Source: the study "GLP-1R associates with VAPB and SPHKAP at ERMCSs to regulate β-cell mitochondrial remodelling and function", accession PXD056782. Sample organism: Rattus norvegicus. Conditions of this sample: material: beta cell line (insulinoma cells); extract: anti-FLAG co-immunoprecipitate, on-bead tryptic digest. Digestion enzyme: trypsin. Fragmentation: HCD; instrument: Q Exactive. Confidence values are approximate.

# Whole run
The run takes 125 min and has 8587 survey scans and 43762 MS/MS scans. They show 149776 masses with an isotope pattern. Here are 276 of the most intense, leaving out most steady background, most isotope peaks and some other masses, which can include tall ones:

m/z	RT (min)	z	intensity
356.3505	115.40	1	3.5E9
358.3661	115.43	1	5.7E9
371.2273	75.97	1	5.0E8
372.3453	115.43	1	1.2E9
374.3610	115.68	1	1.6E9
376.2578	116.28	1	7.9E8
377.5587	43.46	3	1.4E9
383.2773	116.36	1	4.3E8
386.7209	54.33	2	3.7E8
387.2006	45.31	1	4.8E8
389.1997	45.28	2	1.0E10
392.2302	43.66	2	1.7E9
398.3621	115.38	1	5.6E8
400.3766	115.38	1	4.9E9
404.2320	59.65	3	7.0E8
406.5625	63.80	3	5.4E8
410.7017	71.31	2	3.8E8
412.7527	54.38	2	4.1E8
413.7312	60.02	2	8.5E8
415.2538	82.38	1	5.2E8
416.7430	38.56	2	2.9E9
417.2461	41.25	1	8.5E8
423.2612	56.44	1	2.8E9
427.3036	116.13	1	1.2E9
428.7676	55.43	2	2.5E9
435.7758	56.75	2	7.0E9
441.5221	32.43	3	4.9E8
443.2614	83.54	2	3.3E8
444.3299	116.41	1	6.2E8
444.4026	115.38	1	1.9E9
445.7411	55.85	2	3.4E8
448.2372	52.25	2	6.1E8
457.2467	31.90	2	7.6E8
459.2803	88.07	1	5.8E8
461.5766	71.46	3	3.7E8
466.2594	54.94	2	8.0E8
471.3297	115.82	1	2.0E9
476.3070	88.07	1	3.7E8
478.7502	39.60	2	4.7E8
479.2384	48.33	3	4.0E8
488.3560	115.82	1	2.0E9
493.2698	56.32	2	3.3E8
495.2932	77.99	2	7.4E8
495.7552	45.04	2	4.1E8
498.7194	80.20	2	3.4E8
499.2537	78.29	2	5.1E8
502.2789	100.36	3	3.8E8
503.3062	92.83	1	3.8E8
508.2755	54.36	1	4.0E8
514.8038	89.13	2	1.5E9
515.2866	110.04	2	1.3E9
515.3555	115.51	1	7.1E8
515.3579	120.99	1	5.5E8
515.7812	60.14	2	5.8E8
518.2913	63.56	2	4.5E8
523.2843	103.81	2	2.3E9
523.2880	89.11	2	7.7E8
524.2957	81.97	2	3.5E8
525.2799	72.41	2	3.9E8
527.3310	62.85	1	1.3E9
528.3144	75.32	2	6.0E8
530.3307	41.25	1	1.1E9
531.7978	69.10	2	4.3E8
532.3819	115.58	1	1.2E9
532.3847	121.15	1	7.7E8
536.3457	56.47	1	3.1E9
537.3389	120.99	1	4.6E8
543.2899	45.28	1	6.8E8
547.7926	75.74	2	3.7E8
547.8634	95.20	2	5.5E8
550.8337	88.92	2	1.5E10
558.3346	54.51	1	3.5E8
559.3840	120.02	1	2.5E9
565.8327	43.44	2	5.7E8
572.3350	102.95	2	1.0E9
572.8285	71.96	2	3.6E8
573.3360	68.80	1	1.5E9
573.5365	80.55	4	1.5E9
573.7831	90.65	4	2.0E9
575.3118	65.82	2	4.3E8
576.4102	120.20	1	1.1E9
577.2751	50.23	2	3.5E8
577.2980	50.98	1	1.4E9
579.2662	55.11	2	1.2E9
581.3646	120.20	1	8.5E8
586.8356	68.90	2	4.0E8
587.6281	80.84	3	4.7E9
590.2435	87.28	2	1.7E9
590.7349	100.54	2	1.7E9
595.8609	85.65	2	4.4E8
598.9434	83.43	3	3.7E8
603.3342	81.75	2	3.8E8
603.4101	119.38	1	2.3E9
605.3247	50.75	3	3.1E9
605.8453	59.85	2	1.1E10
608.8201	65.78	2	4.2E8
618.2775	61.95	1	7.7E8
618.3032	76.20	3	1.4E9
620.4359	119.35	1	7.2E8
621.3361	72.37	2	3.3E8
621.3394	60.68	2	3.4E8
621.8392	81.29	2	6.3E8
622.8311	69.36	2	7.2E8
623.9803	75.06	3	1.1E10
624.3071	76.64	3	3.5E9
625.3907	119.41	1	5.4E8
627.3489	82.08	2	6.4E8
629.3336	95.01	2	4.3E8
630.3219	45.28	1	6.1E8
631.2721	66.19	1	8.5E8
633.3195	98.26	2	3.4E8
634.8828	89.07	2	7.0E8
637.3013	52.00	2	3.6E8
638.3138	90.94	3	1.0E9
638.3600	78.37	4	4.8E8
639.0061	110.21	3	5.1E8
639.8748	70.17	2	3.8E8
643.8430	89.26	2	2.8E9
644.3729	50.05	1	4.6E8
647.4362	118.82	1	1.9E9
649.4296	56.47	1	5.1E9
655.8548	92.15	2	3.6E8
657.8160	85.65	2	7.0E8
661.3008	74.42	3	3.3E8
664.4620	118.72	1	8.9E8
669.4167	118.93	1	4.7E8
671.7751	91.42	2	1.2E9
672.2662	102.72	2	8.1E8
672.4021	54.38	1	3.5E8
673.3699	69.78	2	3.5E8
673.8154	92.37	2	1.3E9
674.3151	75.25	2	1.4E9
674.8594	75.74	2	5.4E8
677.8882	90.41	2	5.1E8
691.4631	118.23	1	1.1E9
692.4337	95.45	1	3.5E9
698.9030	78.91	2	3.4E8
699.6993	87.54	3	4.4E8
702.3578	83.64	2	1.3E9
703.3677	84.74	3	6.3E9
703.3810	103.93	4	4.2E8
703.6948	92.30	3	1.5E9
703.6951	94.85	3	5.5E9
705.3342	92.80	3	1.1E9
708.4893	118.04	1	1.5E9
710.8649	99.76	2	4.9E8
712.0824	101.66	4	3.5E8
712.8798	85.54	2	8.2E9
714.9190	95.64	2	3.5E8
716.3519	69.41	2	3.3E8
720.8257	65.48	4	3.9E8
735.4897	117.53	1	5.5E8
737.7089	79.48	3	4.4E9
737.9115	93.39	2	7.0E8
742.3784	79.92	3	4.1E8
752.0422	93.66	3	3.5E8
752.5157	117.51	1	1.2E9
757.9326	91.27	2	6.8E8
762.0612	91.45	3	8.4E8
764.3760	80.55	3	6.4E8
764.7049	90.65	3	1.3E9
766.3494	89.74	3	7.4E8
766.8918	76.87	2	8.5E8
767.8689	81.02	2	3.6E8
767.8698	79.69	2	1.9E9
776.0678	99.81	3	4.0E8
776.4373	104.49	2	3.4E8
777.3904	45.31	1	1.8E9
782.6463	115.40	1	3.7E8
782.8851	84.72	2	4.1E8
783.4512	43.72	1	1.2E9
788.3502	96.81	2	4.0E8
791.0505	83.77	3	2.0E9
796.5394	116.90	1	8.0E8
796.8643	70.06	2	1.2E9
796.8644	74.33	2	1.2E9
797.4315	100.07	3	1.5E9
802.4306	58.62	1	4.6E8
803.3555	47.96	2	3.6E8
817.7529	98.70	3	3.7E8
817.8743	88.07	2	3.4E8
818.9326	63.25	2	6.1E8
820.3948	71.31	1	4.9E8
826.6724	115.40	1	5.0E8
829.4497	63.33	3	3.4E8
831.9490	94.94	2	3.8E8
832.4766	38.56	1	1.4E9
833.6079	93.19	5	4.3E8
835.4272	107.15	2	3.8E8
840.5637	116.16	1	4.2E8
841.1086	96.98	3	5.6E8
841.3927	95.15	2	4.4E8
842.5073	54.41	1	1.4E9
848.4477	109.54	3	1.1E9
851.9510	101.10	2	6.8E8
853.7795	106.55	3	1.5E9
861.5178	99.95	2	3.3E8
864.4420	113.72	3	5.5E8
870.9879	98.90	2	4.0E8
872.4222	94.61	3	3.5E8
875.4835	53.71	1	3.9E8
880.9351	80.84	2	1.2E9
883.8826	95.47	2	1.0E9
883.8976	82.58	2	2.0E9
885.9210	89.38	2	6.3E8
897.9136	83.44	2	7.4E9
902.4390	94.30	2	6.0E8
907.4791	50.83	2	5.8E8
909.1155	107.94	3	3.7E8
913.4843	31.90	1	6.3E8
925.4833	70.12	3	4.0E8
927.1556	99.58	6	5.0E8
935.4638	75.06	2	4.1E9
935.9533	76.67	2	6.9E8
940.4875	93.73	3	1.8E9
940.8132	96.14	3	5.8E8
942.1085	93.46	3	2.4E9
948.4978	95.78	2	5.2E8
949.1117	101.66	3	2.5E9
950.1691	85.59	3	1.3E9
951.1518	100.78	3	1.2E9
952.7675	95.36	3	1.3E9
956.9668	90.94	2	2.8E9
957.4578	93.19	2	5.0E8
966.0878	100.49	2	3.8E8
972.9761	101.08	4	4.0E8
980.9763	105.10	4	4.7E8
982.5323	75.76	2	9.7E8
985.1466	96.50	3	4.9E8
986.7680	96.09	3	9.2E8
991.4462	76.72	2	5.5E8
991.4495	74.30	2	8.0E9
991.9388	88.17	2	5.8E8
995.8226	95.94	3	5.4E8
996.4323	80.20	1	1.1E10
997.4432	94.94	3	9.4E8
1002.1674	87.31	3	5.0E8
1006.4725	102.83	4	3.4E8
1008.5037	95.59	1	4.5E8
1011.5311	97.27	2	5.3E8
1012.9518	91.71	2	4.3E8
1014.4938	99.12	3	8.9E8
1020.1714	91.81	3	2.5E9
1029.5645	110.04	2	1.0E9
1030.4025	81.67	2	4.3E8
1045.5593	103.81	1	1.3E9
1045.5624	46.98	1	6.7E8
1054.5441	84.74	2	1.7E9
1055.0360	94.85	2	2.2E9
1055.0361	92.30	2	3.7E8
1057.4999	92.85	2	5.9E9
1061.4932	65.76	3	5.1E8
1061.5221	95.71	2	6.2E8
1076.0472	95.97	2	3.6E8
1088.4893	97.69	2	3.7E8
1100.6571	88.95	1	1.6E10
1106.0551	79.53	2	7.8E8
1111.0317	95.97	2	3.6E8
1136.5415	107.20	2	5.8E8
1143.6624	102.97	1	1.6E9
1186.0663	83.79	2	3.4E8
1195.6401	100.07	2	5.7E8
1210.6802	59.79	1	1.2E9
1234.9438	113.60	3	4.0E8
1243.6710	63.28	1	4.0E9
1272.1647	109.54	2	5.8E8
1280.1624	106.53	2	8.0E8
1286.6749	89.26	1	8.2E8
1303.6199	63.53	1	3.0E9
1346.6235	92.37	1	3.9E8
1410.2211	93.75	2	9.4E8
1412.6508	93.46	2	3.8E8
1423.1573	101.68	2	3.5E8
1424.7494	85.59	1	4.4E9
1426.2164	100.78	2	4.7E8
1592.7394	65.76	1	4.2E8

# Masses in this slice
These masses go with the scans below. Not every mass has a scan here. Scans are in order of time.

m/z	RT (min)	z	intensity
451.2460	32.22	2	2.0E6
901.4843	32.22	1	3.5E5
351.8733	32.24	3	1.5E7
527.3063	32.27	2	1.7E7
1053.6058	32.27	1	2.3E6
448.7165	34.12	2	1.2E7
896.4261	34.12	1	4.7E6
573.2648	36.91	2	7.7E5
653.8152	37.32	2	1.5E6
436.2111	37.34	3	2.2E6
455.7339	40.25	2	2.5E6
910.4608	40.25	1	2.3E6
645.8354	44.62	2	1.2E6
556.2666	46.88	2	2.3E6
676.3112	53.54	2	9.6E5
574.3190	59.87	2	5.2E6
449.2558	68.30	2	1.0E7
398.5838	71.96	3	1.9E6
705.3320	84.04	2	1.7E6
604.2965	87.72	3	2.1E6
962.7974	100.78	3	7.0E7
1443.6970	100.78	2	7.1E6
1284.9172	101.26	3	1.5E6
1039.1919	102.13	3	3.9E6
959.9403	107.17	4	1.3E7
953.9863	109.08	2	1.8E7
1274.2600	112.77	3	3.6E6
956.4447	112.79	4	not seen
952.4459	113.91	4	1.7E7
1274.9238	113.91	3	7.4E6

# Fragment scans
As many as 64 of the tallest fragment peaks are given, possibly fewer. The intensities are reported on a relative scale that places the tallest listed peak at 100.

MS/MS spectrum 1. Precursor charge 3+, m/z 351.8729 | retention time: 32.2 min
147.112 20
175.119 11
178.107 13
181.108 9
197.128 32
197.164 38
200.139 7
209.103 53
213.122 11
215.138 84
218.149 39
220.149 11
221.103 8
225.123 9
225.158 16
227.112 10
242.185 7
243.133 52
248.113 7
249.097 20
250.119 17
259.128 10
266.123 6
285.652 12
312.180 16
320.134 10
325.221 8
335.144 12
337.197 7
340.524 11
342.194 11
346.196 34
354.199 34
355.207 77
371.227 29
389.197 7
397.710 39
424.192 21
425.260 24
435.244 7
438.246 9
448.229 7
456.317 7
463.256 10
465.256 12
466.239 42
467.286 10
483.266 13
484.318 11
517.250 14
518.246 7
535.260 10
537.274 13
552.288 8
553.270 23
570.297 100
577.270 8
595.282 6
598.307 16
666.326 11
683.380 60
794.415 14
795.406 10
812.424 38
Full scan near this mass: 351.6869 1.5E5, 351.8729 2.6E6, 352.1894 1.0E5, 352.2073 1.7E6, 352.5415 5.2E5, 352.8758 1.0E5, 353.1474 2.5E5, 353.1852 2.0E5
Fragment annotation: 147.112 is y(1) | 218.149 is y(2) | 355.207 is y(3) | 178.107 is y(3)(2+) | 483.266 is y(4) | 570.297 is y(5) | 285.652 is y(5)(2+) | 683.380 is y(6) | 342.194 is y(6)(2+) | 812.424 is y(7) | 463.256 is y(8)(2+) | 242.185 is b(2) | 371.227 is b(3) | 200.139 is y(2)-H2O | 337.197 is y(3)-H2O | 465.256 is y(4)-H2O | 466.239 is y(4)-NH3 | 552.288 is y(5)-H2O | 553.270 is y(5)-NH3 | 794.415 is y(7)-H2O | 397.710 is y(7)-H2O(2+) | 225.158 is b(2)-NH3 | 354.199 is b(3)-NH3 | 467.286 is b(4)-NH3 | 346.196 is prec-NH3(3+) | 181.108 is int. HA-CO | 209.103 is int. HA | 215.138 is int. IE-CO | 225.123 is int. IE-H2O | 243.133 is int. IE | 266.123 is int. QH | 424.192 is int. SQHA
Interpretation: KIEISQHAK (prob. 99%)

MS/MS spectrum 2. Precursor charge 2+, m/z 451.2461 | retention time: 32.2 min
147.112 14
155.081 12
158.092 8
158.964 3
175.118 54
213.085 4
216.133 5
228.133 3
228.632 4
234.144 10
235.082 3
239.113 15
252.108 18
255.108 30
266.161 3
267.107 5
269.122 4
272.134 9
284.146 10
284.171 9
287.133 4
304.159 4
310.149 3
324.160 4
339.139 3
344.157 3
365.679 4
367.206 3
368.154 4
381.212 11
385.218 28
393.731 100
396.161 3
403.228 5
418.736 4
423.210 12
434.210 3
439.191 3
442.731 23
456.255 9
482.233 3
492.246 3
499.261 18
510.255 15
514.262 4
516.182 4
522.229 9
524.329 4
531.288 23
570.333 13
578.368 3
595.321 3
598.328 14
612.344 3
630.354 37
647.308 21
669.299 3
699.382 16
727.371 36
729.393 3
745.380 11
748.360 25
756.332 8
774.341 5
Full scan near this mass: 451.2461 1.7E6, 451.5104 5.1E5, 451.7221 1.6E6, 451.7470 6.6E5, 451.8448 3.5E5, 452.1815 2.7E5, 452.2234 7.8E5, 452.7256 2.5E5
Fragment annotation: 175.118 is y(1) | 304.159 is y(2) | 403.228 is y(3) | 531.288 is y(4) | 630.354 is y(5) | 393.731 is y(6)(2+) | 272.134 is b(2) | 499.261 is b(4) | 598.328 is b(5) | 727.371 is b(6) | 158.092 is y(1)-NH3 | 287.133 is y(2)-NH3 | 385.218 is y(3)-H2O | 514.262 is y(4)-NH3 | 612.344 is y(5)-H2O | 255.108 is b(2)-NH3 | 482.233 is b(4)-NH3 | 570.333 is a(5) | 442.731 is prec-NH3(2+) | 228.133 is int. VQ
Interpretation: DRVQVER (prob. 90%)

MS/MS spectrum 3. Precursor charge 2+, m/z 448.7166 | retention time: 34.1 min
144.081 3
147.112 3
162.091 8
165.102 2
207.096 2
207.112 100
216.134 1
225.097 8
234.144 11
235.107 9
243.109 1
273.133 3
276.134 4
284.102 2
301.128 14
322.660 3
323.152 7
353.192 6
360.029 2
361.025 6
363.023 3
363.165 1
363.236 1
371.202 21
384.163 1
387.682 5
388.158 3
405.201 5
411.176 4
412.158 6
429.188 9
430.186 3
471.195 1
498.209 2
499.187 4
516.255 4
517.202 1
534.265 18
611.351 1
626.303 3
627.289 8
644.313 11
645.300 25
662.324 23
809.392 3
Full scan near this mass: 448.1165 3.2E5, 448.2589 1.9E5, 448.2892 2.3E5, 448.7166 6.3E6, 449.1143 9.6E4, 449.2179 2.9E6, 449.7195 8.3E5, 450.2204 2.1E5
Fragment annotation: 147.112 is y(1) | 234.144 is y(2) | 371.202 is y(3) | 534.265 is y(4) | 662.324 is y(5) | 809.392 is y(6) | 405.201 is y(6)(2+) | 235.107 is b(2) | 363.165 is b(3) | 216.134 is y(2)-H2O | 353.192 is y(3)-H2O | 516.255 is y(4)-H2O | 644.313 is y(5)-H2O | 645.300 is y(5)-NH3 | 322.660 is y(5)-H2O(2+) | 323.152 is y(5)-NH3(2+) | 207.112 is a(2) | 225.097 is int. HS | 273.133 is int. YH-CO | 276.134 is int. FQ | 301.128 is int. YH | 388.158 is int. YHS | 429.188 is int. QYH
Interpretation: SFQYHSK (prob. 99%)

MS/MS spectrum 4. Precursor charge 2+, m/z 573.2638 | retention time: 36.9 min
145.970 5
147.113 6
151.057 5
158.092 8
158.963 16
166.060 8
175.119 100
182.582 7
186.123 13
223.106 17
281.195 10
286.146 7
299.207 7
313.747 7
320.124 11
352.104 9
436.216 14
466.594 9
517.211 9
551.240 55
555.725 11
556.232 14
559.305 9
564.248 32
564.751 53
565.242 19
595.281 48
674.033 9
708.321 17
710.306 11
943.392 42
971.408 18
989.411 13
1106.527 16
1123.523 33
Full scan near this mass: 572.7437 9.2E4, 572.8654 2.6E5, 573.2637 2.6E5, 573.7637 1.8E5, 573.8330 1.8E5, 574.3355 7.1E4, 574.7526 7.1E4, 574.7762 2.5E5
Fragment annotation: 175.119 is y(1) | 595.281 is y(4) | 710.306 is y(5) | 186.123 is b(2) | 299.207 is b(3) | 436.216 is b(4) | 551.240 is b(5) | 971.408 is b(8) | 158.092 is y(1)-NH3 | 286.146 is y(2)-H2O | 281.195 is b(3)-H2O | 564.751 is prec-NH3(2+)
Interpretation: GKLDDYQER, carrying a sodium ion in place of a proton (+21.982 Da) at an undetermined site (prob. 90%)

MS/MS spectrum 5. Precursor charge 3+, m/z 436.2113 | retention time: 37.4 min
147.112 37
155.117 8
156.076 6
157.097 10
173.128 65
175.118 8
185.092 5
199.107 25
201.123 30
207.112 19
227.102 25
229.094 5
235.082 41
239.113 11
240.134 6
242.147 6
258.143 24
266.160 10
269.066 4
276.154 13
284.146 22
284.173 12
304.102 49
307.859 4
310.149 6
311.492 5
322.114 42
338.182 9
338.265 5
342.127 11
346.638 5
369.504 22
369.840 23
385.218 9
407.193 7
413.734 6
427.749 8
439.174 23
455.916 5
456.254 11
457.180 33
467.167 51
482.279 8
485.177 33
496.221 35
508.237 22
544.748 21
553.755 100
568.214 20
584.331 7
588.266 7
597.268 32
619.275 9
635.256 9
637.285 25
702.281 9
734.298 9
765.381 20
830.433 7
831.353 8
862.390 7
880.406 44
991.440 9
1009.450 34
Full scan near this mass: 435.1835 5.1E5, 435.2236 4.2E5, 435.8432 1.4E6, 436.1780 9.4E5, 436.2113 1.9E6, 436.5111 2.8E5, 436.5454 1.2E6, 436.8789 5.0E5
Fragment annotation: 147.112 is y(1) | 276.154 is y(2) | 407.193 is y(3) | 508.237 is y(4) | 637.285 is y(5) | 765.381 is y(6) | 880.406 is y(7) | 1009.450 is y(8) | 553.755 is y(9)(2+) | 369.504 is y(9)(3+) | 597.268 is y(10)(2+) | 201.123 is b(2) | 258.143 is y(2)-H2O | 619.275 is y(5)-H2O | 862.390 is y(7)-H2O | 991.440 is y(8)-H2O | 496.221 is y(8)-H2O(2+) | 544.748 is y(9)-H2O(2+) | 588.266 is y(10)-H2O(2+) | 173.128 is a(2) | 157.097 is int. SP-CO | 185.092 is int. SP | 199.107 is int. PE-CO | 227.102 is int. PE | 342.127 is int. PED | 369.840 is y(9)(3+)+i
Interpretation: LSPEDKETMEK (prob. 99%)

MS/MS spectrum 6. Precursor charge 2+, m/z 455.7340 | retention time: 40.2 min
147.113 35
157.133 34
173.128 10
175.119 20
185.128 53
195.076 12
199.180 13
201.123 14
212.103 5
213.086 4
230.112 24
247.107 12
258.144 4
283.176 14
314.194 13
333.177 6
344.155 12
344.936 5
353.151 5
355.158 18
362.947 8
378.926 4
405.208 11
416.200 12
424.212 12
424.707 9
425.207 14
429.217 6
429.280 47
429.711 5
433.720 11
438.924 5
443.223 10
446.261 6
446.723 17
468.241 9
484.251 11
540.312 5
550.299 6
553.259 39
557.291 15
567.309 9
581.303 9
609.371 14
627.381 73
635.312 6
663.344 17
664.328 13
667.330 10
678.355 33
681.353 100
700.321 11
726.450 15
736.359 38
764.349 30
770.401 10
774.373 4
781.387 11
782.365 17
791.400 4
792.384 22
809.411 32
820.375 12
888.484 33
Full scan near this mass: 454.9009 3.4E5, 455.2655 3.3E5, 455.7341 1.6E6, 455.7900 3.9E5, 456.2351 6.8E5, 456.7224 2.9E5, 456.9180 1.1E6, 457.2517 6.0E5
Fragment annotation: 147.113 is y(1) | 355.158 is y(3) | 468.241 is y(4) | 567.309 is y(5) | 681.353 is y(6) | 809.411 is y(7) | 405.208 is y(7)(2+) | 230.112 is b(2) | 344.155 is b(3) | 443.223 is b(4) | 764.349 is b(7) | 663.344 is y(6)-H2O | 664.328 is y(6)-NH3 | 791.400 is y(7)-H2O | 792.384 is y(7)-NH3 | 212.103 is b(2)-H2O | 213.086 is b(2)-NH3 | 736.359 is a(7) | 446.723 is prec-H2O(2+)
Interpretation: TQNVLGEK + a sodium ion in place of a proton (+21.982 Da) (site open) (prob. 90%)

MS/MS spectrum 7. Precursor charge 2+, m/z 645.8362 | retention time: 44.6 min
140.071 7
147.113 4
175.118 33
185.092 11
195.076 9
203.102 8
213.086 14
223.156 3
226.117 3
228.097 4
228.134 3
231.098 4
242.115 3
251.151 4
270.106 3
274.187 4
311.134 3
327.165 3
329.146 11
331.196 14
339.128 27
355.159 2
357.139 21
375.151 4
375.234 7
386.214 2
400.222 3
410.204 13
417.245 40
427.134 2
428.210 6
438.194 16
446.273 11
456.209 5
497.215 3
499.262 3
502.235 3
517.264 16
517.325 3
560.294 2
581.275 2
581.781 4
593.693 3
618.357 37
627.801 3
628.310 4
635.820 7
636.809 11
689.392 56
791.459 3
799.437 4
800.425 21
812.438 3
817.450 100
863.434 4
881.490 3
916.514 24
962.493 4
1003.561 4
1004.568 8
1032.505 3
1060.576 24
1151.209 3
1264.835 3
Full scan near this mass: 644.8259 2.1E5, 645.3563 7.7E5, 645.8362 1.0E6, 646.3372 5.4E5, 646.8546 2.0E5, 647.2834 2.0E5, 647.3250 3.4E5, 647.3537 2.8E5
Fragment annotation: 175.118 is y(1) | 274.187 is y(2) | 375.234 is y(3) | 446.273 is y(4) | 618.357 is y(6) | 689.392 is y(7) | 817.450 is y(8) | 916.514 is y(9) | 1003.561 is y(10) | 1060.576 is y(11) | 231.098 is b(2) | 375.151 is b(4) | 799.437 is y(8)-H2O | 800.425 is y(8)-NH3 | 400.222 is y(8)-H2O(2+) | 213.086 is b(2)-H2O | 270.106 is b(3)-H2O | 357.139 is b(4)-H2O | 456.209 is b(5)-H2O | 203.102 is a(2) | 228.134 is int. VQ
Interpretation: ETGSVQATAATVR (prob. 99%)

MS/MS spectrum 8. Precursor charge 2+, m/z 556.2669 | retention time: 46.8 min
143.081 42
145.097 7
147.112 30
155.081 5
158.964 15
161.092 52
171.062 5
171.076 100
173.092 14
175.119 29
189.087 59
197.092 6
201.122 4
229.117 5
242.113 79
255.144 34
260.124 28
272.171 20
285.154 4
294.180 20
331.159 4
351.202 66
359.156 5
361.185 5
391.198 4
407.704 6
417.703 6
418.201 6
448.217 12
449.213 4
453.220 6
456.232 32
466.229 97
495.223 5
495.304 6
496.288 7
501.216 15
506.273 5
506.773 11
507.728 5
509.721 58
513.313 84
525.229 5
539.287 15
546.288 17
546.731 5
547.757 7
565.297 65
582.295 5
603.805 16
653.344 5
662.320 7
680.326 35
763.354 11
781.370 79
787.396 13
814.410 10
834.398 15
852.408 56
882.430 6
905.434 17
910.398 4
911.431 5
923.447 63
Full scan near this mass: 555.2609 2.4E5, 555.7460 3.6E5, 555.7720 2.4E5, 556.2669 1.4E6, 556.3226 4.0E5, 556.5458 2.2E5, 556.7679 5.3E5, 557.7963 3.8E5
Fragment annotation: 147.112 is y(1) | 294.180 is y(2) | 351.202 is y(3) | 466.229 is y(4) | 565.297 is y(5) | 680.326 is y(6) | 781.370 is y(7) | 852.408 is y(8) | 923.447 is y(9) | 189.087 is b(2) | 260.124 is b(3) | 331.159 is b(4) | 448.217 is y(4)-H2O | 662.320 is y(6)-H2O | 763.354 is y(7)-H2O | 834.398 is y(8)-H2O | 417.703 is y(8)-H2O(2+) | 905.434 is y(9)-H2O | 453.220 is y(9)-H2O(2+) | 171.076 is b(2)-H2O | 242.113 is b(3)-H2O | 161.092 is a(2) | 547.757 is prec-NH3(2+) | 143.081 is int. AA | 145.097 is int. TA-CO | 155.081 is int. TA-H2O | 173.092 is int. TA | 359.156 is int. AATD
Interpretation: STAATDVN[Deamidated]GFK (prob. 99%)

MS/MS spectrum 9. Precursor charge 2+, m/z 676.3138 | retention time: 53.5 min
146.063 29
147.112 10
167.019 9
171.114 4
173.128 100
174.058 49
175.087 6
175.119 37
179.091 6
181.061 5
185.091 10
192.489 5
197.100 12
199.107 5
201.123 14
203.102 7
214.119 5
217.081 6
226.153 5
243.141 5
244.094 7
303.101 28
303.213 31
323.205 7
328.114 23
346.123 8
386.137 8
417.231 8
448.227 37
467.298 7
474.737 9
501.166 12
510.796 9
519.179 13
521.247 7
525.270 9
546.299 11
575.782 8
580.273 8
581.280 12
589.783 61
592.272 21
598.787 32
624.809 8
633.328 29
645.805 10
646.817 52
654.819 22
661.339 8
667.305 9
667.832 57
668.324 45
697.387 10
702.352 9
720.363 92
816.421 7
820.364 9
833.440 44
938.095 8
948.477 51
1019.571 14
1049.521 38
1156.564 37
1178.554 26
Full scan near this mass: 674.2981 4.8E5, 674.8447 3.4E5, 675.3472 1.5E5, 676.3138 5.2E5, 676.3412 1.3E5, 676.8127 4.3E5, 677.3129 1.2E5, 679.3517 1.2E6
Fragment annotation: 147.112 is y(1) | 303.213 is y(2) | 546.299 is y(4) | 633.328 is y(5) | 720.363 is y(6) | 833.440 is y(7) | 417.231 is y(7)(2+) | 948.477 is y(8) | 474.737 is y(8)(2+) | 1049.521 is y(9) | 525.270 is y(9)(2+) | 1178.554 is y(10) | 589.783 is y(10)(2+) | 174.058 is b(1) | 303.101 is b(2) | 519.179 is b(4) | 702.352 is y(6)-H2O | 816.421 is y(7)-NH3 | 581.280 is y(10)-NH3(2+) | 386.137 is b(3)-H2O | 501.166 is b(4)-H2O | 146.063 is a(1) | 667.305 is prec-H2O(2+) | 173.128 is int. LS-CO | 201.123 is int. LS | 217.081 is int. TD | 244.094 is int. QD | 328.114 is int. ETD-H2O | 346.123 is int. ETD
Interpretation: [Acetyl]-METDLSSQDRK (prob. 99%)

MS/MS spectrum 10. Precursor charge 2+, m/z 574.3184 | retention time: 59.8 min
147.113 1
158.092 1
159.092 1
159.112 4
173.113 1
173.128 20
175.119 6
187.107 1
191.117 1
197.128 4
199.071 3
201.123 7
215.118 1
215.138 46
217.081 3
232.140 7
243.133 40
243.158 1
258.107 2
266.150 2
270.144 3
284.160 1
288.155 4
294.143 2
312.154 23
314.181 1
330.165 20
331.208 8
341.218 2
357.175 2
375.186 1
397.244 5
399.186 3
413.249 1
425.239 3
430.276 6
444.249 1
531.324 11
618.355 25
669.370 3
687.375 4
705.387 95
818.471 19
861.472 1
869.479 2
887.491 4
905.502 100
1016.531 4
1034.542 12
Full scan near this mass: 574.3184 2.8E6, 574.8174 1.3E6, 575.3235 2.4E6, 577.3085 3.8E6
Fragment annotation: 175.119 is y(1) | 232.140 is y(2) | 331.208 is y(3) | 430.276 is y(4) | 531.324 is y(5) | 618.355 is y(6) | 705.387 is y(7) | 818.471 is y(8) | 905.502 is y(9) | 1034.542 is y(10) | 243.133 is b(2) | 330.165 is b(3) | 158.092 is y(1)-NH3 | 314.181 is y(3)-NH3 | 413.249 is y(4)-NH3 | 687.375 is y(7)-H2O | 887.491 is y(9)-H2O | 444.249 is y(9)-H2O(2+) | 1016.531 is y(10)-H2O | 312.154 is b(3)-H2O | 425.239 is b(4)-H2O | 215.138 is a(2) | 173.128 is int. SI-CO | 199.071 is int. ES-H2O | 201.123 is int. SI | 217.081 is int. ES | 270.144 is int. SIS-H2O | 288.155 is int. SIS | 375.186 is int. SISS
Interpretation: LESISSTVVGR (prob. 99%)

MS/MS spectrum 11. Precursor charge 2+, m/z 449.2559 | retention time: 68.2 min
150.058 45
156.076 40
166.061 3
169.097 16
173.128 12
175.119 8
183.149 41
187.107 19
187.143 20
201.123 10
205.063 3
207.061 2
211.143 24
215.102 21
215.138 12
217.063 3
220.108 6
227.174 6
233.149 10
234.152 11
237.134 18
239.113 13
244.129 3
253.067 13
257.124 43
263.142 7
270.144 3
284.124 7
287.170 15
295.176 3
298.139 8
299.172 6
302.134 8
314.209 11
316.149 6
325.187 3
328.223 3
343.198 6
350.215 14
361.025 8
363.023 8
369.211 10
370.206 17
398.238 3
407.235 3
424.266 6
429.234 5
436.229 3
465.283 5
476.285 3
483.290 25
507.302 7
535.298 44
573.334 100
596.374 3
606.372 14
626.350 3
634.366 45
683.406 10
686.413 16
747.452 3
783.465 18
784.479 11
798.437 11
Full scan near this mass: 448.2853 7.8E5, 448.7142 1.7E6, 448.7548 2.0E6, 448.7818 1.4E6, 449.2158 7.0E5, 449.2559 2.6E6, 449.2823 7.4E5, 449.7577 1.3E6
Fragment annotation: 156.076 is y(1) | 257.124 is y(2) | 370.206 is y(3) | 483.290 is y(4) | 596.374 is y(5) | 683.406 is y(6) | 798.437 is y(7) | 215.102 is b(2) | 302.134 is b(3) | 239.113 is y(2)-H2O | 465.283 is y(4)-H2O | 284.124 is b(3)-H2O | 187.107 is a(2) | 298.139 is int. DSI-H2O | 314.209 is int. SIL | 316.149 is int. DSI | 328.223 is int. LLT | 429.234 is int. DSIL
Interpretation: VDSILLTH (prob. 99%)

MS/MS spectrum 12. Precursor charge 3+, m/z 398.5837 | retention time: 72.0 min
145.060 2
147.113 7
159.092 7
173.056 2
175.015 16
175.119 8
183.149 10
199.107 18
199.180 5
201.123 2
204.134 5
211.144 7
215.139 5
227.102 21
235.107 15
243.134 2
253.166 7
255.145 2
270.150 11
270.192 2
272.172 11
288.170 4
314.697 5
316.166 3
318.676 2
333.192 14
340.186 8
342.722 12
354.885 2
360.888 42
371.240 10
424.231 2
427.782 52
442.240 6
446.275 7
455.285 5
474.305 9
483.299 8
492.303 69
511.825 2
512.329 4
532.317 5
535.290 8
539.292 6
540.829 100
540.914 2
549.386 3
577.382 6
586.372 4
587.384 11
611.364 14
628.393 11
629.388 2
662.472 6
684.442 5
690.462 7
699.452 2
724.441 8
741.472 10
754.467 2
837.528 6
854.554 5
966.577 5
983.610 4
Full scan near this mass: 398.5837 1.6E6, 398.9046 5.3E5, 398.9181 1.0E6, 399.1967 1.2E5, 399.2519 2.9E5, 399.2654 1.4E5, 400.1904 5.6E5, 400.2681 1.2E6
Fragment annotation: 175.119 is y(1) | 272.172 is y(2) | 628.393 is y(5) | 314.697 is y(5)(2+) | 741.472 is y(6) | 371.240 is y(6)(2+) | 854.554 is y(7) | 427.782 is y(7)(2+) | 492.303 is y(8)(2+) | 540.829 is y(9)(2+) | 360.888 is y(9)(3+) | 211.144 is b(2) | 340.186 is b(3) | 255.145 is y(2)-NH3 | 611.364 is y(5)-NH3 | 724.441 is y(6)-NH3 | 837.528 is y(7)-NH3 | 966.577 is y(8)-NH3 | 483.299 is y(8)-H2O(2+) | 532.317 is y(9)-NH3(2+) | 183.149 is a(2) | 199.107 is int. PE-CO | 201.123 is int. LS | 215.139 is int. EL-CO | 227.102 is int. PE | 243.134 is int. EL | 270.192 is int. LR
Interpretation: IPELLSLRPR (prob. 99%)

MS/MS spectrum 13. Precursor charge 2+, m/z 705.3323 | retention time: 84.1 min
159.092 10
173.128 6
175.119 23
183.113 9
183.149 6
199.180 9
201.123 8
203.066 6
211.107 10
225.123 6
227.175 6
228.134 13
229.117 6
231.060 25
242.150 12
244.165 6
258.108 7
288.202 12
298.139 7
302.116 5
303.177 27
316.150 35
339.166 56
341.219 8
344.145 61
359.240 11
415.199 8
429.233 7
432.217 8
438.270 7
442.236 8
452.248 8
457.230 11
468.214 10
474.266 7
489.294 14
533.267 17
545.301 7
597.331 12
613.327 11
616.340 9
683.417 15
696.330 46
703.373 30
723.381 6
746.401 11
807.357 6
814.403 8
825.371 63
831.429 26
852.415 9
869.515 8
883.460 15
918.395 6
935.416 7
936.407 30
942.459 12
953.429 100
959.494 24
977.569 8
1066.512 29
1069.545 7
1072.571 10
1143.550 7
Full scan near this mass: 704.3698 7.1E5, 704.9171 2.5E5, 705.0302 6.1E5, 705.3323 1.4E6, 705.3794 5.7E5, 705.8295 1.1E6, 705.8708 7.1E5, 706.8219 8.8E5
Fragment annotation: 175.119 is y(1) | 303.177 is y(2) | 432.217 is y(3) | 533.267 is y(4) | 696.330 is y(5) | 825.371 is y(6) | 953.429 is y(7) | 1066.512 is y(8) | 231.060 is b(2) | 344.145 is b(3) | 457.230 is b(4) | 807.357 is y(6)-H2O | 935.416 is y(7)-H2O | 936.407 is y(7)-NH3 | 468.214 is y(7)-H2O(2+) | 203.066 is a(2) | 316.150 is a(3) | 429.233 is a(4) | 199.180 is int. LL-CO | 201.123 is int. DL-CO | 227.175 is int. LL | 229.117 is int. DL | 242.150 is int. LQ | 258.108 is int. QE
Interpretation: DDLLQEYTEQR (prob. 99%)

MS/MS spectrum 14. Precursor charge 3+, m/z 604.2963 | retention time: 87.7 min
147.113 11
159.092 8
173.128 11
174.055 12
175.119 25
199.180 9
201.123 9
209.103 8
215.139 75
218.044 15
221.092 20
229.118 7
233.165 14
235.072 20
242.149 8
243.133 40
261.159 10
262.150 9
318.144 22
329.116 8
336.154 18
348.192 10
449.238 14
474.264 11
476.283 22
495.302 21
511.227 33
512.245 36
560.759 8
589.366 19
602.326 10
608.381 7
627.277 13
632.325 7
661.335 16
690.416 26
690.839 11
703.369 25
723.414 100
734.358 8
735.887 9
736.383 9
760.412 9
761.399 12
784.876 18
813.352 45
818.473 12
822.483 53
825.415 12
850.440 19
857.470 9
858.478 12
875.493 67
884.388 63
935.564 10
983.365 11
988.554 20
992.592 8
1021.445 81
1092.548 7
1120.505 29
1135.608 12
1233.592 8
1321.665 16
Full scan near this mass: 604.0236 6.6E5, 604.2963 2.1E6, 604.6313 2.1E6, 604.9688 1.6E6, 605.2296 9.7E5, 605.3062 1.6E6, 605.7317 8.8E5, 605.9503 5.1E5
Fragment annotation: 175.119 is y(1) | 512.245 is y(4) | 627.277 is y(5) | 813.352 is y(6) | 884.388 is y(7) | 1021.445 is y(8) | 511.227 is y(8)(2+) | 1120.505 is y(9) | 560.759 is y(9)(2+) | 1233.592 is y(10) | 690.839 is y(11)(2+) | 734.358 is y(12)(2+) | 784.876 is y(13)(2+) | 243.133 is b(2) | 215.139 is a(2) | 318.144 is int. TSF-H2O | 336.154 is int. TSF | 348.192 is int. SFL | 449.238 is int. TSFL | 159.092 is imm. W
Interpretation: LETSFLVHAWDSSYR (prob. 99%)
Likely also present: RLPGAIDVIGQTITISR, charge 3, m/z 604.02; its peaks: 262.150 is y(2) | 476.283 is y(4) | 495.302 is b(5) | 589.366 is y(5) | 690.416 is y(6) | 723.414 is b(7) | 818.473 is y(7) | 822.483 is b(8) | 875.493 is y(8) | 935.564 is b(9) | 992.592 is b(10)

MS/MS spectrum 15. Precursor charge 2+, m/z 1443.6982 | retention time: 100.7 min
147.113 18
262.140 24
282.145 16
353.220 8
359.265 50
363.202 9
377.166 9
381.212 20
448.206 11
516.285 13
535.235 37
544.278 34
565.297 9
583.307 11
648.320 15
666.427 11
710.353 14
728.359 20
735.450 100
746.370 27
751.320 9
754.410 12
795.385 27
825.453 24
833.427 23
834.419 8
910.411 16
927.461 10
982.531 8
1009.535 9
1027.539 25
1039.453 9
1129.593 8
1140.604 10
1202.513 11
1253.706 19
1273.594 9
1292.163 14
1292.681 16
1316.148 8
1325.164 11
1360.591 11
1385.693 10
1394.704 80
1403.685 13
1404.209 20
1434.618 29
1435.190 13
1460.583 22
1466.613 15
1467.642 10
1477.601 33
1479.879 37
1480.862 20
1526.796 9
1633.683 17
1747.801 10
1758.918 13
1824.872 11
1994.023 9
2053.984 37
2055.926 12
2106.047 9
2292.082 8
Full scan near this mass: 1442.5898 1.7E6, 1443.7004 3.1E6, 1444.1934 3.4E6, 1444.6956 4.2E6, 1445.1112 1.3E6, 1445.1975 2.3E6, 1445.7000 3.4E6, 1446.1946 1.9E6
Fragment annotation: 147.113 is y(1) | 262.140 is y(2) | 377.166 is y(3) | 448.206 is y(4) | 535.235 is y(5) | 648.320 is y(6) | 795.385 is y(7) | 910.411 is y(8) | 1039.453 is y(9) | 1202.513 is y(10) | 1360.591 is y(12) | 1633.683 is y(15) | 2053.984 is y(19) | 666.427 is b(6) | 833.427 is b(7) | 1027.539 is b(9) | 1140.604 is b(10) | 1253.706 is b(11) | 1526.796 is b(14) | 735.450 is b(7)-H3PO4 | 1009.535 is b(9)-H2O | 834.419 is b(16)-NH3(2+) | 1994.023 is b(19)-H3PO4 | 1394.704 is prec-H3PO4(2+) | 1435.190 is prec-NH3(2+)
Interpretation: VLSPLRS[Phospho]PPLIGSESAYEDFLSADDK (prob. 90%)

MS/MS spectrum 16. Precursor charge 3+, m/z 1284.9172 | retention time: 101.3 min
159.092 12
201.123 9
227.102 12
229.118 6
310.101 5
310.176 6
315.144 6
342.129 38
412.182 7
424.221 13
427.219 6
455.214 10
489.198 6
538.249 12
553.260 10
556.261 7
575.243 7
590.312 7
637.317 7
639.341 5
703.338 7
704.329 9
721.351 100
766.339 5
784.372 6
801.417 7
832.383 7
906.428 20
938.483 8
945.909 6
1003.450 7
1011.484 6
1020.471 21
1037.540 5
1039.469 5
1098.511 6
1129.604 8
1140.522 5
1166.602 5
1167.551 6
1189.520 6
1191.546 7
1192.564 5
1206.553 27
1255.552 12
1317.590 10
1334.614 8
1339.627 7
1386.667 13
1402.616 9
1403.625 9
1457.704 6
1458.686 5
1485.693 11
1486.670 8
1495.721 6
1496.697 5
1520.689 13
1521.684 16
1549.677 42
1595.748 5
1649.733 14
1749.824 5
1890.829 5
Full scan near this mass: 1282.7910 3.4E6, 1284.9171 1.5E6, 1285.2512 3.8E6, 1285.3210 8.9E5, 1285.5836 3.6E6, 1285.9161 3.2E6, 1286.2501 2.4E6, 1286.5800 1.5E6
Fragment annotation: 310.176 is y(2) | 424.221 is y(3) | 553.260 is y(4) | 721.351 is y(6) | 906.428 is y(8) | 1020.471 is y(9) | 1206.553 is y(10) | 1334.614 is y(11) | 1520.689 is y(12) | 1649.733 is y(13) | 1039.469 is b(9) | 1140.522 is b(10) | 1255.552 is b(11) | 1402.616 is b(12) | 1549.677 is b(13) | 1890.829 is b(16) | 945.909 is b(16)(2+) | 703.338 is y(6)-H2O | 704.329 is y(6)-NH3 | 832.383 is y(7)-NH3 | 1003.450 is y(9)-NH3 | 1189.520 is y(10)-NH3 | 1317.590 is y(11)-NH3 | 227.102 is b(2)-NH3 | 766.339 is b(13)-H2O(2+) | 1011.484 is a(9) | 1521.684 is a(13) | 201.123 is int. SL | 229.118 is int. DI | 315.144 is int. WQ | 342.129 is int. PED | 412.182 is int. PAEN | 455.214 is int. PEDI | 489.198 is int. FPED | 556.261 is int. PEDIT | 575.243 is int. PAENY | 159.092 is imm. W | 1403.625 is b(12)+i
Interpretation: DKVSLTC[Trioxidation]MITDFFPEDITVEWQWNGQPAENYK (prob. 80%)

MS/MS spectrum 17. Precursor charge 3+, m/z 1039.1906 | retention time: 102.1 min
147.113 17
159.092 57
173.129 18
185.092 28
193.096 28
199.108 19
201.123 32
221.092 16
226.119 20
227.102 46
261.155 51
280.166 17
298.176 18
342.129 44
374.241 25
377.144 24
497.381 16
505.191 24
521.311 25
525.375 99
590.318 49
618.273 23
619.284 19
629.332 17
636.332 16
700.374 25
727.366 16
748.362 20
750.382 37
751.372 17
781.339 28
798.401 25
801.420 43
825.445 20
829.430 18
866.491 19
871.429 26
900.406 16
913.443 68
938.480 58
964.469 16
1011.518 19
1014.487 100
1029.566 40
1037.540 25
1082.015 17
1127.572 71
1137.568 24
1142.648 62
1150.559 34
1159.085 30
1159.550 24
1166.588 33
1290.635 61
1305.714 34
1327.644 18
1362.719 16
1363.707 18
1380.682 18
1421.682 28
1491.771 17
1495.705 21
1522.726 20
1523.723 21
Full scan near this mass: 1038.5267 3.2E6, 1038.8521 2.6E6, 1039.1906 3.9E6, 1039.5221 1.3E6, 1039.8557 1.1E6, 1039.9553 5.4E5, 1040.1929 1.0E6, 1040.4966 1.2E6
Fragment annotation: 147.113 is y(1) | 261.155 is y(2) | 374.241 is y(3) | 521.311 is y(4) | 636.332 is y(5) | 750.382 is y(6) | 913.443 is y(7) | 1014.487 is y(8) | 1127.572 is y(9) | 1290.635 is y(10) | 1421.682 is y(11) | 1522.726 is y(12) | 525.375 is b(5) | 866.491 is b(8) | 1029.566 is b(9) | 1142.648 is b(10) | 1305.714 is b(11) | 1362.719 is b(12) | 497.381 is a(5) | 193.096 is int. YG-CO | 199.108 is int. PE-CO | 221.092 is int. YG | 227.102 is int. PE | 342.129 is int. PED | 377.144 is int. NDF | 505.191 is int. PEDY | 618.273 is int. PEDYL | 781.339 is int. PEDYLY | 1523.723 is y(12)+i
Interpretation: KLLGLPEDYLYGQTTMYLTYNDFINK isolated at M+2 (prob. 90%); else KLLGLPEDYLYGQ[Deamidated]TTMYLTYNDFINK isolated at M+1 (prob. 10%)
Deamidation and a 13C precursor both add about 1 Da.

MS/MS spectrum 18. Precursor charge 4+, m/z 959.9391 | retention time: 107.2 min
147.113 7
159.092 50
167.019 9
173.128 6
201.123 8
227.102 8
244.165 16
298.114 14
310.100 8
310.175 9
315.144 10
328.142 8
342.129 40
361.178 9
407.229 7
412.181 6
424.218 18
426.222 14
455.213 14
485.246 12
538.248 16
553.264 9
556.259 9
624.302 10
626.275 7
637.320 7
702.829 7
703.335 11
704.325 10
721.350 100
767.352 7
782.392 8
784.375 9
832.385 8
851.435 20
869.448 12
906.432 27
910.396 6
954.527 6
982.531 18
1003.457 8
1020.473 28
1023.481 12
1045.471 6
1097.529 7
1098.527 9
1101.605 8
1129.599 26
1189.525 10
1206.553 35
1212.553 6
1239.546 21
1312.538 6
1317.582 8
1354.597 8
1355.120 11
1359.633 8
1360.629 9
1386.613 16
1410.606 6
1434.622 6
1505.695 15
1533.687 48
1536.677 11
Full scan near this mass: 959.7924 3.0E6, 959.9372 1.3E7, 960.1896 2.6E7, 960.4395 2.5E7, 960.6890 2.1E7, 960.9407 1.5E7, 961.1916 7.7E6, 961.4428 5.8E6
Fragment annotation: 147.113 is y(1) | 310.175 is y(2) | 424.218 is y(3) | 553.264 is y(4) | 624.302 is y(5) | 721.350 is y(6) | 361.178 is y(6)(2+) | 906.432 is y(8) | 1020.473 is y(9) | 1206.553 is y(10) | 910.396 is b(8) | 1023.481 is b(9) | 1239.546 is b(11) | 1386.613 is b(12) | 1533.687 is b(13) | 767.352 is b(13)(2+) | 703.335 is y(6)-H2O | 704.325 is y(6)-NH3 | 832.385 is y(7)-NH3 | 1003.457 is y(9)-NH3 | 1189.525 is y(10)-NH3 | 1317.582 is y(11)-NH3 | 227.102 is b(2)-NH3 | 1505.695 is a(13) | 173.128 is int. SL-CO | 201.123 is int. SL | 315.144 is int. WQ | 342.129 is int. PED | 412.181 is int. PAEN | 455.213 is int. PEDI | 556.259 is int. PEDIT | 159.092 is imm. W
Interpretation: DKVSLTC[Dioxidation]MITDFFPEDITVEWQWNGQPAENYK (prob. 30%); else DKVSLTCM[Dioxidation]ITDFFPEDITVEWQWNGQPAENYK (prob. 5%)
The peaks do not settle the modification site.

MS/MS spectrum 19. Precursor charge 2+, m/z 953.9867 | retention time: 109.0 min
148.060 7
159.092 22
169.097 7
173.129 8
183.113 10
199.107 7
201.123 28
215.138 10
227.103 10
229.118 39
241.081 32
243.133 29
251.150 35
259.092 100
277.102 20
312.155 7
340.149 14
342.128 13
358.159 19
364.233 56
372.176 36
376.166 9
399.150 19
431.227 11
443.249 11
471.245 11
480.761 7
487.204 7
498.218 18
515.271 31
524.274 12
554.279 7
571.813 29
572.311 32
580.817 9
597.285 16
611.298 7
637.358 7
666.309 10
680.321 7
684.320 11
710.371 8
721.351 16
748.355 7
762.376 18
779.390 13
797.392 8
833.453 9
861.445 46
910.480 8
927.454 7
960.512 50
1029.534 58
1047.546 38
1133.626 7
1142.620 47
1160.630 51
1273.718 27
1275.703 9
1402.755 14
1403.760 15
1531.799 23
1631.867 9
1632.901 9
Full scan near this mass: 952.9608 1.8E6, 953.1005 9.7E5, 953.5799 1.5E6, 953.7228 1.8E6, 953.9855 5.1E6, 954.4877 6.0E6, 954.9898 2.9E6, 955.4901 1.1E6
Fragment annotation: 148.060 is y(1) | 277.102 is y(2) | 251.150 is b(2) | 364.233 is b(3) | 762.376 is b(7) | 861.445 is b(8) | 431.227 is b(8)(2+) | 960.512 is b(9) | 480.761 is b(9)(2+) | 1047.546 is b(10) | 524.274 is b(10)(2+) | 1160.630 is b(11) | 580.817 is b(11)(2+) | 1273.718 is b(12) | 637.358 is b(12)(2+) | 1402.755 is b(13) | 1531.799 is b(14) | 259.092 is y(2)-H2O | 358.159 is y(3)-H2O | 487.204 is y(4)-H2O | 1029.534 is b(10)-H2O | 515.271 is b(10)-H2O(2+) | 1142.620 is b(11)-H2O | 571.813 is b(11)-H2O(2+) | 833.453 is a(8) | 169.097 is int. PA | 173.129 is int. SI-CO | 183.113 is int. SI-H2O | 201.123 is int. SI | 215.138 is int. IE-CO | 229.118 is int. EV | 243.133 is int. IE | 372.176 is int. IEE | 399.150 is int. PADD | 443.249 is int. SIIE | 471.245 is int. IEEV | 498.218 is int. PADDV | 597.285 is int. PADDVV | 572.311 is b(11)-H2O(2+)+i | 1403.760 is b(13)+i
Interpretation: LHLPADDVVSIIEEVEE (prob. 99%)

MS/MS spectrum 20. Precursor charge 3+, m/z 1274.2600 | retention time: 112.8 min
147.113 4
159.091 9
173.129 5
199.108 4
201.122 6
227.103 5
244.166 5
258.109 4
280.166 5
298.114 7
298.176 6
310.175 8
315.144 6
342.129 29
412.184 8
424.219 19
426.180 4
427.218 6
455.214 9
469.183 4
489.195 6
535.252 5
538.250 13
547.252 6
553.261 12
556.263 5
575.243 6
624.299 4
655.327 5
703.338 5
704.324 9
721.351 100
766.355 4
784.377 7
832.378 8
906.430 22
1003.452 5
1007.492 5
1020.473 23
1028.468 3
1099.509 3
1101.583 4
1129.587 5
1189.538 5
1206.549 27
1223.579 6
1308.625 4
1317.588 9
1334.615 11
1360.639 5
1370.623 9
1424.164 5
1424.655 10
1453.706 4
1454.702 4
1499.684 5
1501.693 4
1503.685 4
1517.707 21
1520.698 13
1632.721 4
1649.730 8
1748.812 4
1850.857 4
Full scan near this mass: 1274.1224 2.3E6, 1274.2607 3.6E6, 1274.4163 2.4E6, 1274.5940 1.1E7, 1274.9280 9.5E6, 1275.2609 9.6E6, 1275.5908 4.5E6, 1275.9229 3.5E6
Fragment annotation: 147.113 is y(1) | 310.175 is y(2) | 424.219 is y(3) | 553.261 is y(4) | 624.299 is y(5) | 721.351 is y(6) | 906.430 is y(8) | 1020.473 is y(9) | 1206.549 is y(10) | 1334.615 is y(11) | 1520.698 is y(12) | 1649.730 is y(13) | 1748.812 is y(14) | 1007.492 is b(9) | 1223.579 is b(11) | 1370.623 is b(12) | 1517.707 is b(13) | 535.252 is y(4)-H2O | 703.338 is y(6)-H2O | 704.324 is y(6)-NH3 | 832.378 is y(7)-NH3 | 1003.452 is y(9)-NH3 | 1189.538 is y(10)-NH3 | 1317.588 is y(11)-NH3 | 1503.685 is y(12)-NH3 | 1632.721 is y(13)-NH3 | 227.103 is b(2)-NH3 | 1453.706 is b(13)-CH4SO | 1499.684 is b(13)-H2O | 1028.468 is b(18)-NH3(2+) | 173.129 is int. SL-CO | 201.122 is int. SL | 315.144 is int. WQ | 342.129 is int. PED | 412.184 is int. PAEN | 455.214 is int. PEDI | 489.195 is int. FPED | 556.263 is int. PEDIT | 575.243 is int. PAENY | 655.327 is int. PEDITV | 159.091 is imm. W | 1454.702 is b(13)-CH4SO+i
Interpretation: DKVSLTCM[Oxidation]ITDFFPEDITVEWQWNGQPAENYK (prob. 99%)

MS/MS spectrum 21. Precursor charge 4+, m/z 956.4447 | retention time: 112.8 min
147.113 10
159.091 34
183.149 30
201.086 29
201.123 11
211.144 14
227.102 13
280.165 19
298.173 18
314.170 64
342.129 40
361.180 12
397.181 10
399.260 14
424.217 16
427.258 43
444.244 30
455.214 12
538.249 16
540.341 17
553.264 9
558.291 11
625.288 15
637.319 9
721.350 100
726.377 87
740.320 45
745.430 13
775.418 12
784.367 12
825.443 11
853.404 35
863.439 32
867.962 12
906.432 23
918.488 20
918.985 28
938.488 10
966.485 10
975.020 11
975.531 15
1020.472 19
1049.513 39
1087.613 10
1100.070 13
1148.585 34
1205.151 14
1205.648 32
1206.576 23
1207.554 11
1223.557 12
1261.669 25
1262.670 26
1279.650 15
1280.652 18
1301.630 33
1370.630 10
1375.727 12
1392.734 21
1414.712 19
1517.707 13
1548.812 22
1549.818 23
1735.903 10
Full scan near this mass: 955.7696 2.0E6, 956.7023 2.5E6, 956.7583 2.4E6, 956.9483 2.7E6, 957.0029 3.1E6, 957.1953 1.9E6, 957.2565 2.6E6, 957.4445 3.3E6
Fragment annotation: 147.113 is y(1) | 424.217 is y(3) | 553.264 is y(4) | 721.350 is y(6) | 361.180 is y(6)(2+) | 906.432 is y(8) | 1020.472 is y(9) | 1223.557 is b(11) | 1370.630 is b(12) | 1517.707 is b(13) | 227.102 is b(2)-NH3 | 314.170 is b(6)-NH3(2+) | 342.129 is int. PED | 397.181 is int. NGQP | 455.214 is int. PEDI | 159.091 is imm. W
Interpretation: DKVSLTCM[Oxidation]ITDFFPEDITVEWQWNGQPAENYK isolated at M+2 (prob. 85%)

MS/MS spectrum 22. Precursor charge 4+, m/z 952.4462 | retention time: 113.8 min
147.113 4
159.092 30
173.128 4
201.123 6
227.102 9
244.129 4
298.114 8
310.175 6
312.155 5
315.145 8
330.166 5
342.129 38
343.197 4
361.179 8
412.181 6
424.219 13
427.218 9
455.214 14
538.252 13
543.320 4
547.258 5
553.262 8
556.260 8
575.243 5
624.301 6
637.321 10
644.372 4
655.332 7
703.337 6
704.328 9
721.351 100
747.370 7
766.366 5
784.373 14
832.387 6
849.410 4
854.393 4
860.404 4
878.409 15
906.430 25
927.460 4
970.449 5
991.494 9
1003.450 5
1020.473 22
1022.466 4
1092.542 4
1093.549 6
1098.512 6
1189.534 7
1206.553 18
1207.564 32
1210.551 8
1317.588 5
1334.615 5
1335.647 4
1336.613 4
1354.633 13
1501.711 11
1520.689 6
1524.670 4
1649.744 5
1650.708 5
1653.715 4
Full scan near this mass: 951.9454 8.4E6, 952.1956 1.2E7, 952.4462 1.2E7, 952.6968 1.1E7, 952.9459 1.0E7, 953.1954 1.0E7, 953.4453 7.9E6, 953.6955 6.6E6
Fragment annotation: 147.113 is y(1) | 310.175 is y(2) | 424.219 is y(3) | 553.262 is y(4) | 624.301 is y(5) | 721.351 is y(6) | 361.179 is y(6)(2+) | 849.410 is y(7) | 906.430 is y(8) | 1020.473 is y(9) | 1206.553 is y(10) | 1334.615 is y(11) | 1520.689 is y(12) | 1649.744 is y(13) | 244.129 is b(2) | 343.197 is b(3) | 747.370 is b(7) | 878.409 is b(8) | 991.494 is b(9) | 1092.542 is b(10) | 1207.564 is b(11) | 1354.633 is b(12) | 1501.711 is b(13) | 703.337 is y(6)-H2O | 704.328 is y(6)-NH3 | 832.387 is y(7)-NH3 | 1003.450 is y(9)-NH3 | 1189.534 is y(10)-NH3 | 1317.588 is y(11)-NH3 | 227.102 is b(2)-NH3 | 860.404 is b(8)-H2O | 173.128 is int. SL-CO | 201.123 is int. SL | 312.155 is int. ITD-H2O | 315.145 is int. WQ | 330.166 is int. ITD | 342.129 is int. PED | 412.181 is int. PAEN | 455.214 is int. PEDI | 556.260 is int. PEDIT | 575.243 is int. PAENY | 655.332 is int. PEDITV | 159.092 is imm. W | 1093.549 is b(10)+i
Interpretation: DKVSLTCMITDFFPEDITVEWQWNGQPAENYK isolated at M+2 (prob. 99%)

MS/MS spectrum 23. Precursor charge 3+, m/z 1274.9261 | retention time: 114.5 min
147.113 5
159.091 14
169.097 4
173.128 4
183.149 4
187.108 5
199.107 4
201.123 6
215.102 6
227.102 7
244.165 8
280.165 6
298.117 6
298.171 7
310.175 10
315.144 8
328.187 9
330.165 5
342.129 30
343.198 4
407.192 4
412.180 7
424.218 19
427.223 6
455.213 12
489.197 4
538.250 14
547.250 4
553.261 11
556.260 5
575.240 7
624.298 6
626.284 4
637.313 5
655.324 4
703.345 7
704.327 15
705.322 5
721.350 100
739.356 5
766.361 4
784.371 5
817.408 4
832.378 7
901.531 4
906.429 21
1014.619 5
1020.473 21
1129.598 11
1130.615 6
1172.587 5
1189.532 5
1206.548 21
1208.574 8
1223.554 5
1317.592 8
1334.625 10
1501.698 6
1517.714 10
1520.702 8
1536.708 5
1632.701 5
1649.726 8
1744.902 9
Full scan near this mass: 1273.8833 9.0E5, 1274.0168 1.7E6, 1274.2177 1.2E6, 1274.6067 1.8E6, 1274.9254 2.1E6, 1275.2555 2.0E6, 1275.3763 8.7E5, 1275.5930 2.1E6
Fragment annotation: 147.113 is y(1) | 310.175 is y(2) | 424.218 is y(3) | 553.261 is y(4) | 624.298 is y(5) | 721.350 is y(6) | 906.429 is y(8) | 1020.473 is y(9) | 1206.548 is y(10) | 1520.702 is y(12) | 1649.726 is y(13) | 343.198 is b(3) | 1223.554 is b(11) | 407.192 is y(3)-NH3 | 703.345 is y(6)-H2O | 704.327 is y(6)-NH3 | 832.378 is y(7)-NH3 | 1189.532 is y(10)-NH3 | 1317.592 is y(11)-NH3 | 1632.701 is y(13)-NH3 | 227.102 is b(2)-NH3 | 169.097 is int. PA | 173.128 is int. SL-CO | 187.108 is int. VS | 201.123 is int. SL | 315.144 is int. WQ | 330.165 is int. ITD | 342.129 is int. PED | 412.180 is int. PAEN | 455.213 is int. PEDI | 489.197 is int. FPED | 556.260 is int. PEDIT | 655.324 is int. PEDITV | 159.091 is imm. W
Interpretation: DKVSLTCM[Oxidation]ITDFFPEDITVEWQWNGQPAENYK isolated at M+2 (prob. 90%)

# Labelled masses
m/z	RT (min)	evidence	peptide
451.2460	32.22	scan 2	DRVQVER
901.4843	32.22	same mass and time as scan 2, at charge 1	DRVQVER
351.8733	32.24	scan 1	KIEISQHAK
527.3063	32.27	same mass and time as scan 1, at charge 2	KIEISQHAK
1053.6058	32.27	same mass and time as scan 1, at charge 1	KIEISQHAK
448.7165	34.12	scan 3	SFQYHSK
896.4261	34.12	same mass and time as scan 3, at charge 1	SFQYHSK
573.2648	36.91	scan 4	GKLDDYQER, carrying a sodium ion in place of a proton (+21.982 Da) at an undetermined site
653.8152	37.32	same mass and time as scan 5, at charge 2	LSPEDKETMEK
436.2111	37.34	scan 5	LSPEDKETMEK
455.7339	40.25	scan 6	TQNVLGEK and a sodium ion in place of a proton (+21.982 Da), position not fixed by the fragments
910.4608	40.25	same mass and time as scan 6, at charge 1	TQNVLGEK with a sodium ion in place of a proton (+21.982 Da) (unlocalised)
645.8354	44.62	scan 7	ETGSVQATAATVR
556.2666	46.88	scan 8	STAATDVN[Deamidated]GFK
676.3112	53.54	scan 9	[Acetyl]-METDLSSQDRK
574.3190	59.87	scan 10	LESISSTVVGR
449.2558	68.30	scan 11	VDSILLTH
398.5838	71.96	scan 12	IPELLSLRPR
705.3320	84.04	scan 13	DDLLQEYTEQR
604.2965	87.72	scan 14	LETSFLVHAWDSSYR
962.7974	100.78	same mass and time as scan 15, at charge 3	VLSPLRS[Phospho]PPLIGSESAYEDFLSADDK
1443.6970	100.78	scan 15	VLSPLRS[Phospho]PPLIGSESAYEDFLSADDK
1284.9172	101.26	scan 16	DKVSLTC[Trioxidation]MITDFFPEDITVEWQWNGQPAENYK (uncertain)
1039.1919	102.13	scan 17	KLLGLPEDYLYGQTTMYLTYNDFINK isolated at M+2
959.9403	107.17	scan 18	DKVSLTC[Dioxidation]MITDFFPEDITVEWQWNGQPAENYK (only a guess)
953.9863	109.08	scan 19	LHLPADDVVSIIEEVEE
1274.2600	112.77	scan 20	DKVSLTCM[Oxidation]ITDFFPEDITVEWQWNGQPAENYK
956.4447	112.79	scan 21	DKVSLTCM[Oxidation]ITDFFPEDITVEWQWNGQPAENYK isolated at M+2
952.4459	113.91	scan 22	DKVSLTCMITDFFPEDITVEWQWNGQPAENYK isolated at M+2
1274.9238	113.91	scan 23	DKVSLTCM[Oxidation]ITDFFPEDITVEWQWNGQPAENYK isolated at M+2